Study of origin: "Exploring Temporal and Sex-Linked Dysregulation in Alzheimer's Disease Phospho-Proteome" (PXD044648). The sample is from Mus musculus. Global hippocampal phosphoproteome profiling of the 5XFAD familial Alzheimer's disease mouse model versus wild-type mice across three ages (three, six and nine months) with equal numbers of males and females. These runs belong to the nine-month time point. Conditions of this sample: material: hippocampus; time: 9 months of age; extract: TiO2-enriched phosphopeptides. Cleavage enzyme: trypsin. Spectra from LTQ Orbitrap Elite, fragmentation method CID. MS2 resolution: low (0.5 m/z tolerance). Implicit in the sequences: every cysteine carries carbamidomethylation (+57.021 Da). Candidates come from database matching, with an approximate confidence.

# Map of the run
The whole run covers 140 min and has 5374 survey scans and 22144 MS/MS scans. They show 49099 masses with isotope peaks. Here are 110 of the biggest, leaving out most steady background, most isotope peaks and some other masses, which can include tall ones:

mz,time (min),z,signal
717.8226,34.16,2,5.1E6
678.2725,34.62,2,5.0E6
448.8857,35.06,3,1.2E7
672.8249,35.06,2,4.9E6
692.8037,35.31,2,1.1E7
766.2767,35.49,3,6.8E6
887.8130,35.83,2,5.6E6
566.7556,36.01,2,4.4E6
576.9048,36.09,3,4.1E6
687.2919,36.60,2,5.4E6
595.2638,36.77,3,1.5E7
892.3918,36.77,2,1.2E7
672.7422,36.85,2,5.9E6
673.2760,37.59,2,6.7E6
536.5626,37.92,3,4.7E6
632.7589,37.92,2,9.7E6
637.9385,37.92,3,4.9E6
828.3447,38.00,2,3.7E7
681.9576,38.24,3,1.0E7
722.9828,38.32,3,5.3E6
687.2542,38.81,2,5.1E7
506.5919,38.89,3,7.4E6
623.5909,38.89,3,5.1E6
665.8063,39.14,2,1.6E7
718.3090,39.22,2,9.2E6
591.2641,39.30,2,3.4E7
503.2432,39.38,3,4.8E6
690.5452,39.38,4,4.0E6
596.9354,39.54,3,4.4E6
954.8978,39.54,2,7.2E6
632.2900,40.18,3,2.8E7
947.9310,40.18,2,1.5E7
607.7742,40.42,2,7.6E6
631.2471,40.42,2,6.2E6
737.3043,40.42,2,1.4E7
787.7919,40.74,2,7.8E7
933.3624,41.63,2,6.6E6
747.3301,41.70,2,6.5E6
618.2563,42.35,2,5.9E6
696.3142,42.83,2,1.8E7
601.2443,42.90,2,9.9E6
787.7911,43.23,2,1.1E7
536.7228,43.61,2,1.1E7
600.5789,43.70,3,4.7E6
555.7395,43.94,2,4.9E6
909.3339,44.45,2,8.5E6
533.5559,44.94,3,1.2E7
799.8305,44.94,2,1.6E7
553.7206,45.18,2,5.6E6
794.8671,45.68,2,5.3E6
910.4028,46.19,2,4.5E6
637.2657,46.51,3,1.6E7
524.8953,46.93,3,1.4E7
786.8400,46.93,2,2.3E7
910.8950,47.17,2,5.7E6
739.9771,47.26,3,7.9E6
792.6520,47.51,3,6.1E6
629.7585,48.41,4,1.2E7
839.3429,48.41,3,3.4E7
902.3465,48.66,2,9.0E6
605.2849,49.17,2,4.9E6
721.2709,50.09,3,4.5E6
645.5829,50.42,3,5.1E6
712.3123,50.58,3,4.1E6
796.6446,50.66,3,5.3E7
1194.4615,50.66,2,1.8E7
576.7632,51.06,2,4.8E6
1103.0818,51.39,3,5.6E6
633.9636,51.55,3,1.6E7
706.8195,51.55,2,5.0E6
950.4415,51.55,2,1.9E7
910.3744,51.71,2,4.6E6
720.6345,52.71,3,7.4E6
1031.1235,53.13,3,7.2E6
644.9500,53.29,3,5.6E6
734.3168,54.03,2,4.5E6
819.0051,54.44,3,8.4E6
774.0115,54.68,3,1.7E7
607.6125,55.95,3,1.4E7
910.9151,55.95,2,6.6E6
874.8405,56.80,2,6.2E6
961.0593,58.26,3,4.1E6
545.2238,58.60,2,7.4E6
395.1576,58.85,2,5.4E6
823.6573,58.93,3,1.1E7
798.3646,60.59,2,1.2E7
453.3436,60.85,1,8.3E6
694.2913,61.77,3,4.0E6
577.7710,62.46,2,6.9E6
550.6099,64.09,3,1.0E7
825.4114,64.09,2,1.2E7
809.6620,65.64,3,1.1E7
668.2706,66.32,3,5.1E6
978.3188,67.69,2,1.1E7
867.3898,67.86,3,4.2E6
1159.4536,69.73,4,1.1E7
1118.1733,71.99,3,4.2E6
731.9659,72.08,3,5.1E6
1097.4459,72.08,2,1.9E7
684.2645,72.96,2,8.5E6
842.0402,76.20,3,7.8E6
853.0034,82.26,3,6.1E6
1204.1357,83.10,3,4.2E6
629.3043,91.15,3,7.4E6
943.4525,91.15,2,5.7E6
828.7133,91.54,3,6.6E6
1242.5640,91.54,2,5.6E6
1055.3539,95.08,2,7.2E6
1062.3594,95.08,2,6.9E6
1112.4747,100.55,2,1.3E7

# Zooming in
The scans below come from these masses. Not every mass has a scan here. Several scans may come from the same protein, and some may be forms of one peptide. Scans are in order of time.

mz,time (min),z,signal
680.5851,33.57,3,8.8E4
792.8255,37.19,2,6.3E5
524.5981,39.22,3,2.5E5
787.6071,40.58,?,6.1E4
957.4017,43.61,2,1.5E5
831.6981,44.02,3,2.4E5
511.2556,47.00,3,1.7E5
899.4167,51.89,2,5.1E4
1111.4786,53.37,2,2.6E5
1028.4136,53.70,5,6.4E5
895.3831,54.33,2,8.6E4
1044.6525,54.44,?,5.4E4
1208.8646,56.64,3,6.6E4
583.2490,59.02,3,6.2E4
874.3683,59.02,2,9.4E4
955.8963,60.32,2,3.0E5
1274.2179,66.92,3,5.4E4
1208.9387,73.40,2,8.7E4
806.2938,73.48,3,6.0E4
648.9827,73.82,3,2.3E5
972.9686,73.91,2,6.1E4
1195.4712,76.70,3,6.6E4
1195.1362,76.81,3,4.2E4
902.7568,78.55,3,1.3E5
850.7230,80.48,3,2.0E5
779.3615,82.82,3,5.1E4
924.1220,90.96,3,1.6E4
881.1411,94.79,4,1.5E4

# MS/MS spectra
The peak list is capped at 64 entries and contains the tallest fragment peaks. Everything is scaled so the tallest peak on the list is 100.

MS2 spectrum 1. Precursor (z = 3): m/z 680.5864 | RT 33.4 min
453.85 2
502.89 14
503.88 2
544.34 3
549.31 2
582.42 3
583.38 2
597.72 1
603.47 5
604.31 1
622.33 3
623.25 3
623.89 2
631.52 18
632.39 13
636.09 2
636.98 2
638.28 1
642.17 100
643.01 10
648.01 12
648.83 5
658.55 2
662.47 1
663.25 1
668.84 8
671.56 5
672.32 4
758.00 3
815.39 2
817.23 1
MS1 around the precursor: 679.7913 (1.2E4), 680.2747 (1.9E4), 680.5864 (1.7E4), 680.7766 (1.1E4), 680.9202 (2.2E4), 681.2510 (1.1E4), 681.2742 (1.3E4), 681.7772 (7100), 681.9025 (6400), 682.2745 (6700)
Ranked matches:
1. EGGS(ph)DGDHPEREGGEGCSK (fairly high)
Source protein: 17S U2 SnRNP complex component HTATSF1 (Htatsf1, Q8BGC0)
Marked peaks: 603.47 = y11(2+), 758.00 = y14(2+), 648.01 = precursor-98(3+)

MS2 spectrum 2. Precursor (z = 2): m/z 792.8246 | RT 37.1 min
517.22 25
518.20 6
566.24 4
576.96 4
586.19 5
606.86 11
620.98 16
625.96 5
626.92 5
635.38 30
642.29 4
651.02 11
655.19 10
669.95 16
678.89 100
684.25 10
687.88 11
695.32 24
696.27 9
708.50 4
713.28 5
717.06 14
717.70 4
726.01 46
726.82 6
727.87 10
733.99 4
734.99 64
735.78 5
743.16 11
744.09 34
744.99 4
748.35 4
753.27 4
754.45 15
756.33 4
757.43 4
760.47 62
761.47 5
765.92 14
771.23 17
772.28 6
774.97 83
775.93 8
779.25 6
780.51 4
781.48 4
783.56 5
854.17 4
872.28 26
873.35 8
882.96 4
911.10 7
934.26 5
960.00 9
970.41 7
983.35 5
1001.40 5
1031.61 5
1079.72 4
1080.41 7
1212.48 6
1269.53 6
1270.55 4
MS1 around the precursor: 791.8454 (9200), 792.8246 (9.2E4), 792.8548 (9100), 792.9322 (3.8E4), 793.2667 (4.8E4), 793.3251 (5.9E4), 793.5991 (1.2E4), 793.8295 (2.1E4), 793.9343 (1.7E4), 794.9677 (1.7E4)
Ranked matches:
1. EVSGPNETSS(ph)PGSEK (fairly high)
Source protein: SRC kinase signaling inhibitor 1 (Srcin1, Q9QWI6)
Marked peaks: 517.22 = y5, 684.25 = y6, 771.23 = y7, 872.28 = y8, 1001.40 = y9, 1212.48 = y11, 606.86 = y11(2+), 1269.53 = y12, 635.38 = y12(2+), 678.89 = y13(2+), 713.28 = b7, 753.27 = y7-18, 983.35 = y9-18, 669.95 = y13-18(2+), 566.24 = b6-18, 695.32 = b7-18, 970.41 = b10-98, 744.09 = precursor-98(2+), 518.20 = y5 M+1, 772.28 = y7 M+1, 873.35 = y8 M+1, 1270.55 = y12 M+1

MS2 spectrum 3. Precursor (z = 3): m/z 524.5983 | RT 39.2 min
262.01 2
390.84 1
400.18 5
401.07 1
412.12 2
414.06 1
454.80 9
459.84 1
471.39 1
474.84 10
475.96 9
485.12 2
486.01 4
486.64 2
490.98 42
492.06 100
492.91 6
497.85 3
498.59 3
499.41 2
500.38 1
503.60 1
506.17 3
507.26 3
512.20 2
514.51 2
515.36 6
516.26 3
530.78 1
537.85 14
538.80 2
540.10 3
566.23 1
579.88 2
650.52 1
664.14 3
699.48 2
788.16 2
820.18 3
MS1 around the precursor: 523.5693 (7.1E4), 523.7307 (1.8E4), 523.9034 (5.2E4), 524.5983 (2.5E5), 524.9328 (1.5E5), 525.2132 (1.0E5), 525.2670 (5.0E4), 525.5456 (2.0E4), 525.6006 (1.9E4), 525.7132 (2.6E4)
Ranked matches:
1. RQEPLRQPS(ph)PQR (fairly high)
Source protein: Neuroligin-3 (Nlgn3, Q8BYM5)
Marked peaks: 400.18 = y3, 664.14 = y5, 474.84 = y7(2+), 454.80 = b7(2+), 537.85 = b9-98(2+), 492.06 = precursor-98(3+), 401.07 = y3 M+1

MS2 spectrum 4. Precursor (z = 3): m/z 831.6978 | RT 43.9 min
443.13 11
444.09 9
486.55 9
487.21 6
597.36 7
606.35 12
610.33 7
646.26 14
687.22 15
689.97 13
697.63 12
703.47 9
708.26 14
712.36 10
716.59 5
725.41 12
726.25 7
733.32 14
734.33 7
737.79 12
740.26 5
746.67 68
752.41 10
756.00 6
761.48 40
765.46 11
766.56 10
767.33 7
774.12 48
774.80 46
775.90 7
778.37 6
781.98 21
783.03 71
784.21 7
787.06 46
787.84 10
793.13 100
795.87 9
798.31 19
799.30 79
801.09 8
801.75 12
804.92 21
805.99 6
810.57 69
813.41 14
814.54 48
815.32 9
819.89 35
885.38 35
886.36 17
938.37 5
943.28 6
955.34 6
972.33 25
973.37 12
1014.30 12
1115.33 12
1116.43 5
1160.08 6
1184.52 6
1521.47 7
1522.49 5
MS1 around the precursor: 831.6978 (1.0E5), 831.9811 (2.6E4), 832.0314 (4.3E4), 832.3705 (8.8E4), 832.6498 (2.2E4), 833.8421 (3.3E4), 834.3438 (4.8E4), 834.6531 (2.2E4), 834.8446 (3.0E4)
Ranked matches:
1. PAAQSEEETATS(ph)PAASPTPQSAER (medium)
Source protein: Eukaryotic translation initiation factor 3 subunit B (Eif3b, Q8JZQ9), if the peptide is right
Marked peaks: 687.22 = y6, 885.38 = y8, 443.13 = y8(2+), 972.33 = y9, 606.35 = y12(2+), 689.97 = y13(2+), 740.26 = y14(2+), 943.28 = b9, 1014.30 = b10, 1115.33 = b11, 1521.47 = b15, 761.48 = b15(2+), 804.92 = b16(2+), 1160.08 = b23(2+), 597.36 = y12-18(2+), 1184.52 = b12-98, 712.36 = b15-98(2+), 752.41 = b15-18(2+), 756.00 = b16-98(2+), 795.87 = b16-18(2+), 799.30 = precursor-98(3+), 886.36 = y8 M+1, 973.37 = y9 M+1, 1116.43 = b11 M+1, 1522.49 = b15 M+1

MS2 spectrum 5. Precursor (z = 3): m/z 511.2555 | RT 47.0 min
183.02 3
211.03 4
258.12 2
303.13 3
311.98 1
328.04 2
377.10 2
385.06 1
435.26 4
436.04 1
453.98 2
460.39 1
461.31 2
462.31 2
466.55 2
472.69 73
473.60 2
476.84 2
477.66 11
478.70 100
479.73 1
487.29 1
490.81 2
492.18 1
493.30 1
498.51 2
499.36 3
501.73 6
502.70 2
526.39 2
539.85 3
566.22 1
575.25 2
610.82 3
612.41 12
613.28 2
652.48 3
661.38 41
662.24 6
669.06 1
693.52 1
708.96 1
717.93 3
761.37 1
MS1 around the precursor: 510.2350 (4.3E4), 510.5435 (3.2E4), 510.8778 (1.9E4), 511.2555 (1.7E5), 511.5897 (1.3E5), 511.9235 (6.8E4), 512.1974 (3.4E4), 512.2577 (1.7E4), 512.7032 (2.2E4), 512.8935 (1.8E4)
Ranked matches:
1. PLTAAPVEAS(ph)PDRK (high)
Source protein: Rab11 family-interacting protein 5 (Rab11fip5, Q6ZQ33)
Marked peaks: 303.13 = y2, 258.12 = y4(2+), 539.85 = y9(2+), 575.25 = y10(2+), 610.82 = y11(2+), 661.38 = y12(2+), 717.93 = y13(2+), 211.03 = b2, 453.98 = b5, 612.41 = y12-98(2+), 183.02 = a2, 478.70 = precursor-98(3+)

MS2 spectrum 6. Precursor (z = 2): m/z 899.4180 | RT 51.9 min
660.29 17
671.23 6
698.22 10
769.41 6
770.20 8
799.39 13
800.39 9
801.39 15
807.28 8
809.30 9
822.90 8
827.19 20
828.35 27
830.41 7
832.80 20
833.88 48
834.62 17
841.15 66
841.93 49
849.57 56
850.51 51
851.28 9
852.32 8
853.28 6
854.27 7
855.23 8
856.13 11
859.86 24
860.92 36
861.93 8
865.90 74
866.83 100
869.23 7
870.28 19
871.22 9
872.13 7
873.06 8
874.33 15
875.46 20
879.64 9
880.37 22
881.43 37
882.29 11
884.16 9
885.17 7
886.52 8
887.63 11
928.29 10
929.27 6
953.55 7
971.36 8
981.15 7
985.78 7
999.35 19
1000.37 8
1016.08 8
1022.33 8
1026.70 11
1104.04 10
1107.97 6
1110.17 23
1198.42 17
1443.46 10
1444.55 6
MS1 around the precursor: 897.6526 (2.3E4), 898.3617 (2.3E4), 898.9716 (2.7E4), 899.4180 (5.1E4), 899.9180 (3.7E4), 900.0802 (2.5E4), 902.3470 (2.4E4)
Ranked matches:
1. IAGISSAAQATS(ph)PTDEAK (fairly high)
Source protein: Catenin alpha-2 (Ctnna2, Q61301)
Marked peaks: 660.29 = y6, 827.19 = y7, 928.29 = y8, 999.35 = y9, 1198.42 = y11, 1443.46 = y14, 807.28 = y16(2+), 671.23 = b8, 799.39 = b9, 870.28 = b10, 971.36 = b11, 809.30 = y7-18, 830.41 = y8-98, 953.55 = b11-18, 871.22 = b10 M+1, 929.27 = y8 M+1, 1000.37 = y9 M+1, 1444.55 = y14 M+1

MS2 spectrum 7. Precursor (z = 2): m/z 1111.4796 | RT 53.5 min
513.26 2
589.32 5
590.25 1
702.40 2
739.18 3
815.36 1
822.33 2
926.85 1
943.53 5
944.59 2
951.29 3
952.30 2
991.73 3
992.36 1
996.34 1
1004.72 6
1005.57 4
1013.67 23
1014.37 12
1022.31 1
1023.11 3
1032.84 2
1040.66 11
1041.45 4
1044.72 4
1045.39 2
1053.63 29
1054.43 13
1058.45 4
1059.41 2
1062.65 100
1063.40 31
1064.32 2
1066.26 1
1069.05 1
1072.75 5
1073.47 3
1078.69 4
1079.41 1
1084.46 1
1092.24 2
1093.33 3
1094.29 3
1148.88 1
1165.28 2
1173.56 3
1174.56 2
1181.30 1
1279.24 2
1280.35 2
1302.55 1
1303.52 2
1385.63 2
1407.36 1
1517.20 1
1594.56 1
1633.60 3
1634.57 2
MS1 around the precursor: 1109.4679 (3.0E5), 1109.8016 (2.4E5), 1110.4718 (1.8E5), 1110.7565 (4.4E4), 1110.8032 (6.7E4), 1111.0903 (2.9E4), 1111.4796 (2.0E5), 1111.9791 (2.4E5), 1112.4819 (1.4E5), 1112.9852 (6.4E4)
Ranked matches:
1. SRTS(ph)VQT(ph)EDDQLIAGQSAR (low)
2. S(ph)RTSVQT(ph)EDDQLIAGQSAR (very low)
3. SRT(ph)SVQT(ph)EDDQLIAGQSAR (very low)
Same sequence; the site is what is uncertain.
Source protein: Catenin alpha-2 (Ctnna2, Q61301) (or a close relative)
Marked peaks (top candidate): 589.32 = y6, 702.40 = y7, 943.53 = y9, 1058.45 = y10, 1173.56 = y11, 739.18 = b6, 1279.24 = b10, 1633.60 = b13, 1040.66 = y10-18, 1385.63 = y13-98, 513.26 = b5-98, 822.33 = b7-98, 951.29 = b8-98, 1062.65 = precursor-98(2+), 590.25 = y6 M+1, 944.59 = y9 M+1, 952.30 = b8-98 M+1, 1059.41 = y10 M+1, 1174.56 = y11 M+1, 1280.35 = b10 M+1, 1634.57 = b13 M+1

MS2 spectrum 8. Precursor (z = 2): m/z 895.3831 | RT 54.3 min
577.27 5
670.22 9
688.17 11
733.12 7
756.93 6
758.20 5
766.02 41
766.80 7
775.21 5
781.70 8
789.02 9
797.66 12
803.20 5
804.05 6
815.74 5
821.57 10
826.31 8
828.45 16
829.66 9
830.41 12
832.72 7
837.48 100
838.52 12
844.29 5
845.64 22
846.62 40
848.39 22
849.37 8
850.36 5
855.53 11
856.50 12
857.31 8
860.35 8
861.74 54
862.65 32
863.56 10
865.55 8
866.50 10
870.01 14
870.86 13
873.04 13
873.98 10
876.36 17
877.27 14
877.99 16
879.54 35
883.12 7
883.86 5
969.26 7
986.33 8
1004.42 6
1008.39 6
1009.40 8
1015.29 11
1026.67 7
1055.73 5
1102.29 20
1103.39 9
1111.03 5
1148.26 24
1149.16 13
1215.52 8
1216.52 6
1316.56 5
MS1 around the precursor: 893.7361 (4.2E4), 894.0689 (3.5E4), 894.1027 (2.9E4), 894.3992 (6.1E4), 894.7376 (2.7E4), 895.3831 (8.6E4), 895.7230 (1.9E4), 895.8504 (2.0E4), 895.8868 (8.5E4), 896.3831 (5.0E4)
Ranked matches:
1. SPCETISS(ph)PSSTLESK (medium)
2. SPCETISSPS(ph)STLESK (very low)
3. SPCETISSPSS(ph)TLESK (very low)
Same sequence; the site is what is uncertain.
Source protein: Protein TANC1 (Tanc1, Q0VGY8)
Marked peaks (top candidate): 577.27 = y5, 848.39 = y8, 1015.29 = y9, 1102.29 = y10, 1215.52 = y11, 1316.56 = y12, 688.17 = b6, 775.21 = b7, 830.41 = y8-18, 1004.42 = y10-98, 670.22 = b6-18, 844.29 = b8-98, 846.62 = precursor-98(2+), 849.37 = y8 M+1, 1103.39 = y10 M+1

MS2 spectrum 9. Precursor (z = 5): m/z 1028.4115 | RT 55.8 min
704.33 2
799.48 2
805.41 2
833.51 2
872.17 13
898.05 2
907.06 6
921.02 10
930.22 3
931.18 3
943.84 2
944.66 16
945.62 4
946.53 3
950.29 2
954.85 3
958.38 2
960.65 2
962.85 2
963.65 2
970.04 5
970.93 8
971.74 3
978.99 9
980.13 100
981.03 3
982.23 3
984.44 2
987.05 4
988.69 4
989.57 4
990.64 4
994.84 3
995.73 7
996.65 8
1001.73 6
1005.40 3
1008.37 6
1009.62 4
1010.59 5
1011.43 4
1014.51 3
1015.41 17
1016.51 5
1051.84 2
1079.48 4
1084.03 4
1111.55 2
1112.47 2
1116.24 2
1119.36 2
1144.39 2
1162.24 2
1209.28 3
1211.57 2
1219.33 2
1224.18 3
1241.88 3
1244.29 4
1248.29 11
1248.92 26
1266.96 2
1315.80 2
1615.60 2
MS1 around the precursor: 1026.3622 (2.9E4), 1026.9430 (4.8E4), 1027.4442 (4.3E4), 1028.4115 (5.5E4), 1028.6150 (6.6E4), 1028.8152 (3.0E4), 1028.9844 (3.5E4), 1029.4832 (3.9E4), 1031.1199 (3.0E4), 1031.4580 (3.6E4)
Ranked matches: unassigned

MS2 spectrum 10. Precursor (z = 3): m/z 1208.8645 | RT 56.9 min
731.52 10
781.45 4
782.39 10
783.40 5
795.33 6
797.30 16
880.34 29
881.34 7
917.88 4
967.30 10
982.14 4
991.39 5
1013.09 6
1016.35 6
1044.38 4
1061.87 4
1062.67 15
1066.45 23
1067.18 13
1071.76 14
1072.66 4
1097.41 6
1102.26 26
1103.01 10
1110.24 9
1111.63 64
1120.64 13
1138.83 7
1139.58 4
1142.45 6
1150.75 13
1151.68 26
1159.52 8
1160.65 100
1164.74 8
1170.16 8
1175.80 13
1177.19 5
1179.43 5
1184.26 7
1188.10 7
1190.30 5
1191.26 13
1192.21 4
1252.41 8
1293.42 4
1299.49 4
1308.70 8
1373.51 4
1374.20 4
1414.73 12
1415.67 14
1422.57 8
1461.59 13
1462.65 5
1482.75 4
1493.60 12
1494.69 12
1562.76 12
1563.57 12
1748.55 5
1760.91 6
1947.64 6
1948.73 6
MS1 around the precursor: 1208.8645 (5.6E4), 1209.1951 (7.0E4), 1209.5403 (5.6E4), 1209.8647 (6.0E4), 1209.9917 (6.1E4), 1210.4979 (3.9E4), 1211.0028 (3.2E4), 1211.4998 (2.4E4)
Ranked matches:
1. DGQAEPAQPEQAAEAPAESSAQPNQLEPGASS(ph)PER (medium)
2. DGQAEPAQPEQAAEAPAESSAQPNQLEPGAS(ph)SPER (very low)
Same sequence; the site is what is uncertain.
Source protein: Zinc finger and BTB domain-containing protein 20 (Zbtb20, Q8K0L9)
Marked peaks (top candidate): 880.34 = y8, 1461.59 = y13, 731.52 = y13(2+), 795.33 = y14(2+), 917.88 = y17(2+), 1066.45 = y20(2+), 1102.26 = y21(2+), 1414.73 = y27(2+), 797.30 = b8, 1422.57 = b14, 1493.60 = b15, 1188.10 = b24(2+), 1308.70 = b26(2+), 991.39 = y9-18, 1252.41 = b25(2+) or y25-98(2+), 1562.76 = y15-98 or y30(2+), 881.34 = y8 M+1, 1462.65 = y13 M+1, 1494.69 = b15 M+1

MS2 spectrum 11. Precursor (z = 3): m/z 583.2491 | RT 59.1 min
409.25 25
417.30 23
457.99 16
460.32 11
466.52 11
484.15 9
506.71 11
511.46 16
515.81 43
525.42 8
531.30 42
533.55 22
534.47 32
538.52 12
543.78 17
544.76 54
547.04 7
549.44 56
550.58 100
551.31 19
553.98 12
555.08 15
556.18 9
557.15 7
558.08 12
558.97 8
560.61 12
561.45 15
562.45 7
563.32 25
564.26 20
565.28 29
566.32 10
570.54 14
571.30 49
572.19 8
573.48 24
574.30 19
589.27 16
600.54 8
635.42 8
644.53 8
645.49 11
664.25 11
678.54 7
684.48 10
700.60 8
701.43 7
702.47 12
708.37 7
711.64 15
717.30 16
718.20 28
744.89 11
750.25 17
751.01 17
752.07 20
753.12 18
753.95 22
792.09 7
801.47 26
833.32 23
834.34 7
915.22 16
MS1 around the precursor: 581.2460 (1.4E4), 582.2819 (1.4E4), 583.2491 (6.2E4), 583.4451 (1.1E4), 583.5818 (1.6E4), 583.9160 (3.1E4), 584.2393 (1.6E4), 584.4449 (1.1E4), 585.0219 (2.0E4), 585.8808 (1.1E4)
Ranked matches:
1. LKFS(ph)DDEDEEDVVK (high)
Source protein: Protein PRRC2B (Prrc2b, Q7TPM1)
Marked peaks: 460.32 = y4, 589.27 = y5, 718.20 = y6, 833.32 = y7, 417.30 = y7(2+), 753.95 = y12(2+), 915.22 = b7, 515.81 = b8(2+), 702.47 = b11(2+), 752.07 = b12(2+), 801.47 = b13(2+), 531.30 = b9-98(2+), 571.30 = b9-18(2+) or y5-18, 550.58 = precursor-98(3+), 834.34 = y7 M+1

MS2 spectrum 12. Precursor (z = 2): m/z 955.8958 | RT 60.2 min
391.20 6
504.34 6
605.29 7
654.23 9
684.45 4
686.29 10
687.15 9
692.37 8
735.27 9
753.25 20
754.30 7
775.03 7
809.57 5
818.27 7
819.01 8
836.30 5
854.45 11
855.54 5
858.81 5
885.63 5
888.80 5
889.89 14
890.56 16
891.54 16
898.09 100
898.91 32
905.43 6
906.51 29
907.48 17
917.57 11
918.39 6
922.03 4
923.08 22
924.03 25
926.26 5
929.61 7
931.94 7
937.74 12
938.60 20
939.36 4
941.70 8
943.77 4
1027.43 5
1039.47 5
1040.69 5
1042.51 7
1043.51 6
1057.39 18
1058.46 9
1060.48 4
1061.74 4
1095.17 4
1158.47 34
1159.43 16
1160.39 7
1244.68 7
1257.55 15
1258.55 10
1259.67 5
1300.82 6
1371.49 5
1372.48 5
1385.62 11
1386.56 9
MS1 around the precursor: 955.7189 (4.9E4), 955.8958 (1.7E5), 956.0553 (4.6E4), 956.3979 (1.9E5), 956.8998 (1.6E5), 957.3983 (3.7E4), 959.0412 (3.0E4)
Ranked matches:
1. DCSYGAVTS(ph)PTSTLESR (fairly high)
Source protein: Protein TANC2 (Tanc2, A2A690)
Marked peaks: 391.20 = y3, 504.34 = y4, 605.29 = y5, 692.37 = y6, 890.56 = y8, 1057.39 = y9, 1158.47 = y10, 1257.55 = y11, 1385.62 = y13, 775.03 = y14(2+), 898.09 = y16(2+), 654.23 = b6, 753.25 = b7, 854.45 = b8, 1039.47 = y9-18, 1060.48 = y10-98, 735.27 = b7-18, 836.30 = b8-18, 754.30 = b7 M+1, 855.54 = b8 M+1, 1058.46 = y9 M+1, 1159.43 = y10 M+1, 1258.55 = y11 M+1, 1386.56 = y13 M+1

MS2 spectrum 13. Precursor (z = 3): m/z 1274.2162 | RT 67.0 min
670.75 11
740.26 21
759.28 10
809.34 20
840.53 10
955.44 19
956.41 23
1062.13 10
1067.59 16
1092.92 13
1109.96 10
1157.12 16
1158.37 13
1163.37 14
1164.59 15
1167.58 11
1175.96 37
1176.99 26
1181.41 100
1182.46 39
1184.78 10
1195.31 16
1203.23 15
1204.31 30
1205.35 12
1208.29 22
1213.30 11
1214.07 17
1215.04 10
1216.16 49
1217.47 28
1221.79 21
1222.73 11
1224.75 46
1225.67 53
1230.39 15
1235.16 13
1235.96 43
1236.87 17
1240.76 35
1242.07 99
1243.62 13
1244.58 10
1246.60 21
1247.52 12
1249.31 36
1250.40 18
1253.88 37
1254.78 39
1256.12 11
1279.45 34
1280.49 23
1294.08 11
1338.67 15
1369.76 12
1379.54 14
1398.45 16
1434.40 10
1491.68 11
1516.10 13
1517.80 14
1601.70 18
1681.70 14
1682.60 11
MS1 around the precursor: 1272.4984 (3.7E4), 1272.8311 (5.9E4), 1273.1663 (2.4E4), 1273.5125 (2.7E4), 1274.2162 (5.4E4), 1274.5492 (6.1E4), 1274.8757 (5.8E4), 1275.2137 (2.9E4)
Ranked matches:
1. IVEGQGQGADAGPSADEVNNNTCSAVPPEGLMDS(ph)PEK (fairly high)
Source protein: Kinesin-like protein KIF1A (Kif1a, P33173)
Marked peaks: 956.41 = y8, 1279.45 = y11, 1184.78 = y21(2+), 1369.76 = y25(2+), 1398.45 = y26(2+), 840.53 = b9, 1338.67 = b15, 1681.70 = b18, 1181.41 = y11-98, 955.44 = b10 or b20(2+), 1280.49 = y11 M+1, 1682.60 = b18 M+1

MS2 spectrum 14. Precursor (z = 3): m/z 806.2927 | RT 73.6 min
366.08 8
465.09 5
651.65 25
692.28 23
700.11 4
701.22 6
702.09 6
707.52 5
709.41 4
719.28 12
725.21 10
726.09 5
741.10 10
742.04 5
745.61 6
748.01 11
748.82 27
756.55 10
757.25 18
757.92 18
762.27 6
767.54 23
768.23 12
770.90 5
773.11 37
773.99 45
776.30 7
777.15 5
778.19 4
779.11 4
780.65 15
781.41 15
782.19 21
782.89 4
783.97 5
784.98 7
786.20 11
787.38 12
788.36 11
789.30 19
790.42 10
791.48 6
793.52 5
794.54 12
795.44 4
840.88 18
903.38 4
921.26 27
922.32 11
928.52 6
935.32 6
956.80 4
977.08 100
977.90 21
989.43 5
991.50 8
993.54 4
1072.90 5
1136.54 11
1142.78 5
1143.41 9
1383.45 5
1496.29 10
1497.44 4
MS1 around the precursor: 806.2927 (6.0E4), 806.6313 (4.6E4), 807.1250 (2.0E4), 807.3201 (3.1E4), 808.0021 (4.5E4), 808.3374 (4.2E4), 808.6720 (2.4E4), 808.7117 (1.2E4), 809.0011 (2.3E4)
Ranked matches:
1. DCGT(ph)CDPGYYNLQSGQGCER (fairly high)
Marked peaks: 793.52 = y7, 921.26 = y8, 789.30 = b6, 1383.45 = b11, 692.28 = b11(2+), 1496.29 = b12, 748.82 = b12(2+), 977.08 = b17(2+), 776.30 = y7-17, 903.38 = y8-18, 700.11 = b12-98(2+), 928.52 = b17-98(2+), 1072.90 = b19-98(2+), 773.99 = precursor-98(3+), 777.15 = y7-17 M+1, 790.42 = b6 M+1, 922.32 = y8 M+1, 1497.44 = b12 M+1

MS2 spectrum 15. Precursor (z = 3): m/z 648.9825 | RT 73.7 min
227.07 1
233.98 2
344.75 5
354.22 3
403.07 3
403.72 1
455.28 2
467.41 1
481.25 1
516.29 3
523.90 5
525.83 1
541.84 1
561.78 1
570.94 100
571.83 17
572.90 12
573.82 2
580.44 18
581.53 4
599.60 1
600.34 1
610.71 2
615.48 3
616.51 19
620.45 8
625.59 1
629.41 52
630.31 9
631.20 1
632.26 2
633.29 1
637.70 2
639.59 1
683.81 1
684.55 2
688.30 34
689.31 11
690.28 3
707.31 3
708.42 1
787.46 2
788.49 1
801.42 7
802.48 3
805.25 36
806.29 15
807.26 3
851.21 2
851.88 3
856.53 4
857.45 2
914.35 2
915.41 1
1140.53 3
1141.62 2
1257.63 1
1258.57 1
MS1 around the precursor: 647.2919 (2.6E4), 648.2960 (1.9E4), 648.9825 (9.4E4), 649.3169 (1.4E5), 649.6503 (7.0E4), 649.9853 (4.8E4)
Ranked matches:
1. SRPAS(ph)PEPELLPELDSK (fairly high)
2. S(ph)RPASPEPELLPELDSK (very low)
Same sequence; the site is what is uncertain.
Source protein: Kinesin-like protein KIF1A (Kif1a, P33173)
Marked peaks (top candidate): 688.30 = y6, 344.75 = y6(2+), 801.42 = y7, 1140.53 = y10, 570.94 = y10(2+), 851.88 = y15(2+), 805.25 = b7, 516.29 = b9(2+), 629.41 = b11(2+), 856.53 = b15(2+), 707.31 = b7-98, 354.22 = b7-98(2+), 523.90 = b10-98(2+), 580.44 = b11-98(2+), 616.51 = precursor-98(3+), 689.31 = y6 M+1, 708.42 = b7-98 M+1, 806.29 = b7 M+1, 1141.62 = y10 M+1

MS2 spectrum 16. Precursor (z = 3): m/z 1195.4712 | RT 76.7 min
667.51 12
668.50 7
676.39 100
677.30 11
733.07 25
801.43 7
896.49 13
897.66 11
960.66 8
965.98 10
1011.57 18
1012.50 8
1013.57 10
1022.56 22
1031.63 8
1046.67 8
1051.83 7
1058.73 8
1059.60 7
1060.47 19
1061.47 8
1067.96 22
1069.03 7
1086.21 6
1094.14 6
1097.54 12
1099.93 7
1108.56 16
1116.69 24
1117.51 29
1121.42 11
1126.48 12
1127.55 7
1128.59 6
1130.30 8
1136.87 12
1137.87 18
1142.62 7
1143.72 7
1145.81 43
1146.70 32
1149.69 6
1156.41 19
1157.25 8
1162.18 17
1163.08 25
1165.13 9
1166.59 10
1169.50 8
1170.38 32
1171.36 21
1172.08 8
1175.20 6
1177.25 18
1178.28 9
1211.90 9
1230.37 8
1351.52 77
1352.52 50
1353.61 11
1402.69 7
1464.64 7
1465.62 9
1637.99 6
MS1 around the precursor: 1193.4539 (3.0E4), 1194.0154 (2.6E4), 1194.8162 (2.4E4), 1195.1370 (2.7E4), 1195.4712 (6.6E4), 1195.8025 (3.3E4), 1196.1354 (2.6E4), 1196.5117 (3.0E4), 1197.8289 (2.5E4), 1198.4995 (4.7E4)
Ranked matches:
1. FYYSEEDHGDGCS(ph)YTDLLPQDDGGGGGYSSVR via the M+1 peak (very low)
2. FYYS(ph)EEDHGDGCSYTDLLPQDDGGGGGYSSVR via the M+1 peak (very low)
3. FYYSEEDHGDGCSYT(ph)DLLPQDDGGGGGYSSVR via the M+1 peak (very low)
Same sequence; the site is what is uncertain.
Source protein: Potassium voltage-gated channel subfamily A member 4 (Kcna4, Q61423)
Marked peaks (top candidate): 896.49 = y10, 1126.48 = y12, 1351.52 = y14, 676.39 = y14(2+), 1464.64 = y15, 733.07 = y15(2+), 1142.62 = y21(2+), 1060.47 = b17(2+), 1013.57 = y20-98(2+), 801.43 = b6-18, 1067.96 = b18-98(2+), 1011.57 = y11 or b17-98(2+), 1116.69 = b19-98(2+) or b18(2+), 1127.55 = y12 M+1, 1352.52 = y14 M+1

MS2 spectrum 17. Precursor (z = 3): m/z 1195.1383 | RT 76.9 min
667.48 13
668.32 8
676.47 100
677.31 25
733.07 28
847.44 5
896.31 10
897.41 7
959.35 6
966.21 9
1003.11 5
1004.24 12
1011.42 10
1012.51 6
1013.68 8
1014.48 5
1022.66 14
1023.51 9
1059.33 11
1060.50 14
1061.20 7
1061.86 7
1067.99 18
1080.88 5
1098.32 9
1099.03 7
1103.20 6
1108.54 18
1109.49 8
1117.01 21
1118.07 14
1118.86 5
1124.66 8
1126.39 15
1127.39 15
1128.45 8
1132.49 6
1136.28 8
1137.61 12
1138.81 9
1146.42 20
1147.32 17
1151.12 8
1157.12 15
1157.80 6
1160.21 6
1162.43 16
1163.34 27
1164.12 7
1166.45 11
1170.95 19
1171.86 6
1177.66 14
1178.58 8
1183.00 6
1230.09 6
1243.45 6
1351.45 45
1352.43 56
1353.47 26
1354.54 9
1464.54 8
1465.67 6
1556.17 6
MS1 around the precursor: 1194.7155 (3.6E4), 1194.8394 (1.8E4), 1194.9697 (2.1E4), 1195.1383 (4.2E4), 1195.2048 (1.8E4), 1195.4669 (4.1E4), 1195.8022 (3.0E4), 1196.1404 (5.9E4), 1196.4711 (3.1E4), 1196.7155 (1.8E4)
Ranked matches:
1. FYYSEEDHGDGCS(ph)YTDLLPQDDGGGGGYSSVR (low)
2. FYYSEEDHGDGCSYT(ph)DLLPQDDGGGGGYSSVR (very low)
3. FYYS(ph)EEDHGDGCSYTDLLPQDDGGGGGYSSVR (very low)
4. FYYSEEDHGDGCSY(ph)TDLLPQDDGGGGGYSSVR (very low)
Same sequence; the site is what is uncertain.
Source protein: Potassium voltage-gated channel subfamily A member 4 (Kcna4, Q61423)
Marked peaks (top candidate): 896.31 = y10, 1011.42 = y11, 1126.39 = y12, 1351.45 = y14, 676.47 = y14(2+), 1464.54 = y15, 733.07 = y15(2+), 1170.95 = y22(2+), 1146.42 = y31(3+), 1243.45 = b10, 1004.24 = b16(2+), 1060.50 = b17(2+), 1117.01 = b18(2+), 1013.68 = y20-98(2+), 1067.99 = b18-98(2+), 1352.43 = b24-98(2+), 1012.51 = y11 M+1, 1465.67 = y15 M+1

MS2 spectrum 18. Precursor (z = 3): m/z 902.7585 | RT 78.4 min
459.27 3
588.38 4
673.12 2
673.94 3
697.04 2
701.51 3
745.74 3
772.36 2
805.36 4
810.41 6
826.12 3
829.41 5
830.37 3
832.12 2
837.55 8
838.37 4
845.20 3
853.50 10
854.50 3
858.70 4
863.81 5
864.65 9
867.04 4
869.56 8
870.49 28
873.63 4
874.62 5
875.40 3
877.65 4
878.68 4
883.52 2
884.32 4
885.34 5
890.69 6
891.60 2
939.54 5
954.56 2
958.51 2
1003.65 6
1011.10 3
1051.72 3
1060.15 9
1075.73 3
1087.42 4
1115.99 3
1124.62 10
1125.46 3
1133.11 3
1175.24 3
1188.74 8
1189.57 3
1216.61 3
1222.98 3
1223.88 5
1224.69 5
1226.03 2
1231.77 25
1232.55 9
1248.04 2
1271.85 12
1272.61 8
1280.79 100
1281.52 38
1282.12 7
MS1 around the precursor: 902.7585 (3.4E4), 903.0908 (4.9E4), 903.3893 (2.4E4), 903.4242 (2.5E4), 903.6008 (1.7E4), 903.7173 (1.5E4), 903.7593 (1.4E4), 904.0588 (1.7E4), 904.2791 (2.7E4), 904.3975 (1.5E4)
Ranked matches:
1. RVPS(ph)PVSSEDDLQEEEQLEQAIK (medium)
2. RVPSPVS(ph)SEDDLQEEEQLEQAIK (very low)
3. RVPSPVSS(ph)EDDLQEEEQLEQAIK (very low)
Same sequence; the site is what is uncertain.
Source protein: Secretogranin-2 (Scg2, Q03517)
Marked peaks (top candidate): 459.27 = y4, 588.38 = y5, 701.51 = y6, 829.41 = y7, 958.51 = y8, 1087.42 = y9, 1216.61 = y10, 810.41 = b14(2+), 939.54 = b16(2+), 1060.15 = b18(2+), 1124.62 = b19(2+), 1280.79 = b22(2+), 697.04 = b13-98(2+), 826.12 = b15-98(2+), 954.56 = b17-98(2+), 1011.10 = b18-98(2+), 1075.73 = b19-98(2+), 1175.24 = b21-98(2+), 1231.77 = b22-98(2+), 1271.85 = b22-18(2+), 870.49 = precursor-98(3+), 830.37 = y7 M+1

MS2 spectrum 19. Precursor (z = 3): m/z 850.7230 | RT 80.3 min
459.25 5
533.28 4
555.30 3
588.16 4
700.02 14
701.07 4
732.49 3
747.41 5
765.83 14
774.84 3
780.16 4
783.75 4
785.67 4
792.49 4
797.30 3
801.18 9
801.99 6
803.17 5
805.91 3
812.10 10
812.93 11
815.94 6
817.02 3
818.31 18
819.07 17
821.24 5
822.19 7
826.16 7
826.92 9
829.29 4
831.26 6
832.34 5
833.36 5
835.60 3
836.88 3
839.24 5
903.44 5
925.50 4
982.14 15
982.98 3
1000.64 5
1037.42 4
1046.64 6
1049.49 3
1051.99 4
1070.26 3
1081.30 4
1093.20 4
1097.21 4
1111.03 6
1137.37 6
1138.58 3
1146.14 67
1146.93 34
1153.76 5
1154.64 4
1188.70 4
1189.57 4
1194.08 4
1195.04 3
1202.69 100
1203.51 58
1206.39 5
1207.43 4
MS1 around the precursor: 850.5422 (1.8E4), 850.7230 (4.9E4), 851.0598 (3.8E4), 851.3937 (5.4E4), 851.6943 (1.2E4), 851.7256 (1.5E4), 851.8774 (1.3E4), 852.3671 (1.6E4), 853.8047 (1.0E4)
Ranked matches:
1. VPS(ph)PVSSEDDLQEEEQLEQAIK (medium)
2. VPSPVS(ph)SEDDLQEEEQLEQAIK (very low)
3. VPSPVSS(ph)EDDLQEEEQLEQAIK (very low)
Same sequence; the site is what is uncertain.
Source protein: Secretogranin-2 (Scg2, Q03517)
Marked peaks (top candidate): 459.25 = y4, 1206.39 = b11, 982.14 = b17(2+), 1146.14 = b20(2+), 1202.69 = b21(2+), 818.31 = precursor-98(3+), 1207.43 = b11 M+1

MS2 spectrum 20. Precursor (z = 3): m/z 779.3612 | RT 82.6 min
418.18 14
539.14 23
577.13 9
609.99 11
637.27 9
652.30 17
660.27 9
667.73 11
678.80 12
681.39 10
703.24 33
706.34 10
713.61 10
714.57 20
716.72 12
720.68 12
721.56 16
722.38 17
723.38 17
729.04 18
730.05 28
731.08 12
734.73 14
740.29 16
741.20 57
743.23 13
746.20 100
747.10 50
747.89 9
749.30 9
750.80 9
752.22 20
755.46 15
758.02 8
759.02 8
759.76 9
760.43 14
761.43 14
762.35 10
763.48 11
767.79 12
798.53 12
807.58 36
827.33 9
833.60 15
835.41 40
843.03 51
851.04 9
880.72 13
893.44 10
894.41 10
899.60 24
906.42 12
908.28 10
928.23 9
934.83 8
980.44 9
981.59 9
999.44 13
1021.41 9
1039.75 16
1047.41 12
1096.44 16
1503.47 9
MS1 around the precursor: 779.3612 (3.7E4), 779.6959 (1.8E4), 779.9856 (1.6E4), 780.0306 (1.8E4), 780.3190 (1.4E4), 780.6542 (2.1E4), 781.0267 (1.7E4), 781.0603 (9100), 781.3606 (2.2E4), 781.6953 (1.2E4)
Compared with scan 6, the neutral mass is about 538.24 Da heavier. Shared peaks include scan 6's y6, y7, y8 and y16(2+).
Ranked matches:
1. (pyro)-QVQEAIAGISSAAQATS(ph)PTDEAK (medium)
2. (pyro)-QVQEAIAGISSAAQATSPT(ph)DEAK (very low)
3. (pyro)-QVQEAIAGISS(ph)AAQATSPTDEAK (very low)
Same sequence; the site is what is uncertain.
Source protein: Catenin alpha-2 (Ctnna2, Q61301)
Marked peaks (top candidate): 660.27 = y6, 827.33 = y7, 928.23 = y8, 678.80 = y13(2+), 722.38 = y14(2+), 807.58 = y16(2+), 843.03 = y17(2+), 899.60 = y18(2+), 934.83 = y19(2+), 539.14 = b5, 652.30 = b6, 723.38 = b7, 893.44 = b9, 980.44 = b10, 755.46 = b16(2+), 730.05 = y15-98(2+), 706.34 = b7-17, 999.44 = y9 or y20(2+)

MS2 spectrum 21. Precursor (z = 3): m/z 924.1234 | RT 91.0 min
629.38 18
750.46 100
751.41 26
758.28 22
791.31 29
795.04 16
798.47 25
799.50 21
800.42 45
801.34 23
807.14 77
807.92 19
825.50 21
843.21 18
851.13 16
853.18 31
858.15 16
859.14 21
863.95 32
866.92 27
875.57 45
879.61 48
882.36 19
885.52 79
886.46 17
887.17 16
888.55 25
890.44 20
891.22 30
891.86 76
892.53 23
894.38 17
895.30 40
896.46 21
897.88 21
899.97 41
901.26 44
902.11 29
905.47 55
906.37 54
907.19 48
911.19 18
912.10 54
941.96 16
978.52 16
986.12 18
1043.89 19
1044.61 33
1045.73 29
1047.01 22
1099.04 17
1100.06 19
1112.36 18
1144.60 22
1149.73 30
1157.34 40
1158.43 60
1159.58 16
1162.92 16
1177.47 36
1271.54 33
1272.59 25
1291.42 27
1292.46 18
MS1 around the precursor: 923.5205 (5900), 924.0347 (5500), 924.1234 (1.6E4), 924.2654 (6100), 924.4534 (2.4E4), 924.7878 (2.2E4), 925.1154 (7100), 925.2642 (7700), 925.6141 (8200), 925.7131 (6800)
Ranked matches:
1. KYDLES(ph)ASAILPSSALEDPELGSLGK (low)
2. KYDLESAS(ph)AILPSSALEDPELGSLGK (very low)
3. KY(ph)DLESASAILPSSALEDPELGSLGK (very low)
Same sequence; the site is what is uncertain.
Source protein: Rab11 family-interacting protein 5 (Rab11fip5, Q6ZQ33)
Marked peaks (top candidate): 800.42 = y8, 1044.61 = y10, 750.46 = y15(2+), 1158.43 = b10, 1271.54 = b11, 986.12 = b18(2+), 1099.04 = b20(2+), 879.61 = b17-98(2+), 807.14 = y16(2+) or b15(2+), 863.95 = b16(2+) or y17(2+), 891.86 = precursor-98(3+), 801.34 = y8 M+1, 1159.58 = b10 M+1, 1272.59 = b11 M+1

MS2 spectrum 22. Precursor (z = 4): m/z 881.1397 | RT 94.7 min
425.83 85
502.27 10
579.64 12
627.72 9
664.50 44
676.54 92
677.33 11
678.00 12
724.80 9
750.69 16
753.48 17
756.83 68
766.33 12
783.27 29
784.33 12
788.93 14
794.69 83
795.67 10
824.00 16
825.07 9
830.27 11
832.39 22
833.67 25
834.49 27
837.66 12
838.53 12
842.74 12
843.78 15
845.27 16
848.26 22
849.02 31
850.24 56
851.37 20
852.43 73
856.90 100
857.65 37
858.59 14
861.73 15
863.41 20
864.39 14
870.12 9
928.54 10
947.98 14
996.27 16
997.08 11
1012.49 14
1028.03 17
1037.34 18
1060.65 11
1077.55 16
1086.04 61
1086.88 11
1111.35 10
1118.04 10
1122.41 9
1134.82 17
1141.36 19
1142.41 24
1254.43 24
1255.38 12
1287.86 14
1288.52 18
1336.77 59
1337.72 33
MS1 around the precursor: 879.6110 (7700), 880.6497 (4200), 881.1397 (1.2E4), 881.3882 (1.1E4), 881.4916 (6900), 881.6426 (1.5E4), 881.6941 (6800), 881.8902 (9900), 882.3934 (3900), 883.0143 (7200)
Ranked matches:
1. GSS(ph)IHS(ph)GPEELPT(ph)PPEPAFPPPPLPPWASHR (very low)
2. GS(ph)SIHS(ph)GPEELPT(ph)PPEPAFPPPPLPPWASHR (very low)
3. GS(ph)S(ph)IHSGPEELPT(ph)PPEPAFPPPPLPPWASHR (very low)
4. GS(ph)S(ph)IHS(ph)GPEELPTPPEPAFPPPPLPPWASHR (very low)
Same sequence; the site is what is uncertain.
Source protein: Rab11 family-interacting protein 5 (Rab11fip5, Q6ZQ33), if the peptide is right
Marked peaks (top candidate): 753.48 = y6, 850.24 = y7, 425.83 = y7(2+), 1060.65 = y9, 756.83 = y20(3+), 794.69 = y21(3+), 837.66 = y22(3+), 1141.36 = b10, 928.54 = b16(2+), 1012.49 = b18(2+), 1336.77 = b24(2+), 832.39 = y7-18, 766.33 = b14-98(2+), 676.54 = y12(2+) or b12(2+), 1086.04 = b19(2+) or y19(2+), 1134.82 = y20(2+) or b20(2+), 1254.43 = b11 or y11, 856.90 = precursor-98(4+), 851.37 = y7 M+1

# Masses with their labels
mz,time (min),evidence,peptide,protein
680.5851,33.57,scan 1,EGGS(ph)DGDHPEREGGEGCSK,Htatsf1
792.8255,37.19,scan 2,EVSGPNETSS(ph)PGSEK,Srcin1
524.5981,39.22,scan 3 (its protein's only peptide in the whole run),RQEPLRQPS(ph)PQR,Nlgn3 (rests on one peptide)
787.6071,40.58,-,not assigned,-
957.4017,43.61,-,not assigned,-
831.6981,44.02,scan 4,PAAQSEEETATS(ph)PAASPTPQSAER (uncertain),"Eif3b, if the peptide is right"
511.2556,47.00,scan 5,PLTAAPVEAS(ph)PDRK,Rab11fip5
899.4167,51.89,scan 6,IAGISSAAQATS(ph)PTDEAK,Ctnna2
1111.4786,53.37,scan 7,SRTS(ph)VQT(ph)EDDQLIAGQSAR (site uncertain),Ctnna2 (or a close relative)
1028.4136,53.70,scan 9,not assigned,-
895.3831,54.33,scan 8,SPCETISS(ph)PSSTLESK (site uncertain),Tanc1
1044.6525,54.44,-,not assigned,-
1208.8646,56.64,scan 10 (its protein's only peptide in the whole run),DGQAEPAQPEQAAEAPAESSAQPNQLEPGASS(ph)PER (site uncertain),Zbtb20 (rests on one peptide)
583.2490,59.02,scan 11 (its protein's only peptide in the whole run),LKFS(ph)DDEDEEDVVK,Prrc2b (rests on one peptide)
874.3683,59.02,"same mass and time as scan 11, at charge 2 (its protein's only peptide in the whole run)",LKFS(ph)DDEDEEDVVK,Prrc2b (rests on one peptide)
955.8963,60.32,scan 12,DCSYGAVTS(ph)PTSTLESR,Tanc2
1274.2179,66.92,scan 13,IVEGQGQGADAGPSADEVNNNTCSAVPPEGLMDS(ph)PEK,Kif1a
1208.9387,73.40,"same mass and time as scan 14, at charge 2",DCGT(ph)CDPGYYNLQSGQGCER,-
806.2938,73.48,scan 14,DCGT(ph)CDPGYYNLQSGQGCER,-
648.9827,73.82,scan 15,SRPAS(ph)PEPELLPELDSK (site uncertain),Kif1a
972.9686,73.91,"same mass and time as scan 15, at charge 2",SRPAS(ph)PEPELLPELDSK (site uncertain),Kif1a
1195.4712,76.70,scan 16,FYYSEEDHGDGCS(ph)YTDLLPQDDGGGGGYSSVR via the M+1 peak (site uncertain),Kcna4
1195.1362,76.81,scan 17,FYYSEEDHGDGCS(ph)YTDLLPQDDGGGGGYSSVR (site uncertain),Kcna4
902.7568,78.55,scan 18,RVPS(ph)PVSSEDDLQEEEQLEQAIK (site uncertain),Scg2
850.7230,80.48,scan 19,VPS(ph)PVSSEDDLQEEEQLEQAIK (site uncertain),Scg2
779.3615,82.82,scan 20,(pyro)-QVQEAIAGISSAAQATS(ph)PTDEAK (site uncertain),Ctnna2
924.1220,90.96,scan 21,KYDLES(ph)ASAILPSSALEDPELGSLGK (site uncertain),Rab11fip5
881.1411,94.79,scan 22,GSS(ph)IHS(ph)GPEELPT(ph)PPEPAFPPPPLPPWASHR (only a guess),"Rab11fip5, if the peptide is right"

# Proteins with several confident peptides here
- Scans 5 and 21: 2 peptides of Rab11 family-interacting protein 5 (Rab11fip5, Q6ZQ33). These scans cover residues 237-262 and 1229-1242 of its 1353 residues. Scan 22 may belong here too.
- Scans 6, 7 and 20: 3 peptides of Catenin alpha-2 (Ctnna2, Q61301). These scans cover residues 246-268 and 651-669 of its 953 residues. 1 of the peptides could also come from a close relative.
- Scans 13 and 15: 2 peptides of Kinesin-like protein KIF1A (Kif1a, P33173). These scans cover residues 943-979 and 1533-1549 of its 1695 residues.
- Scans 18 and 19: 2 peptides of Secretogranin-2 (Scg2, Q03517). These scans cover residues 526-548 of its 617 residues.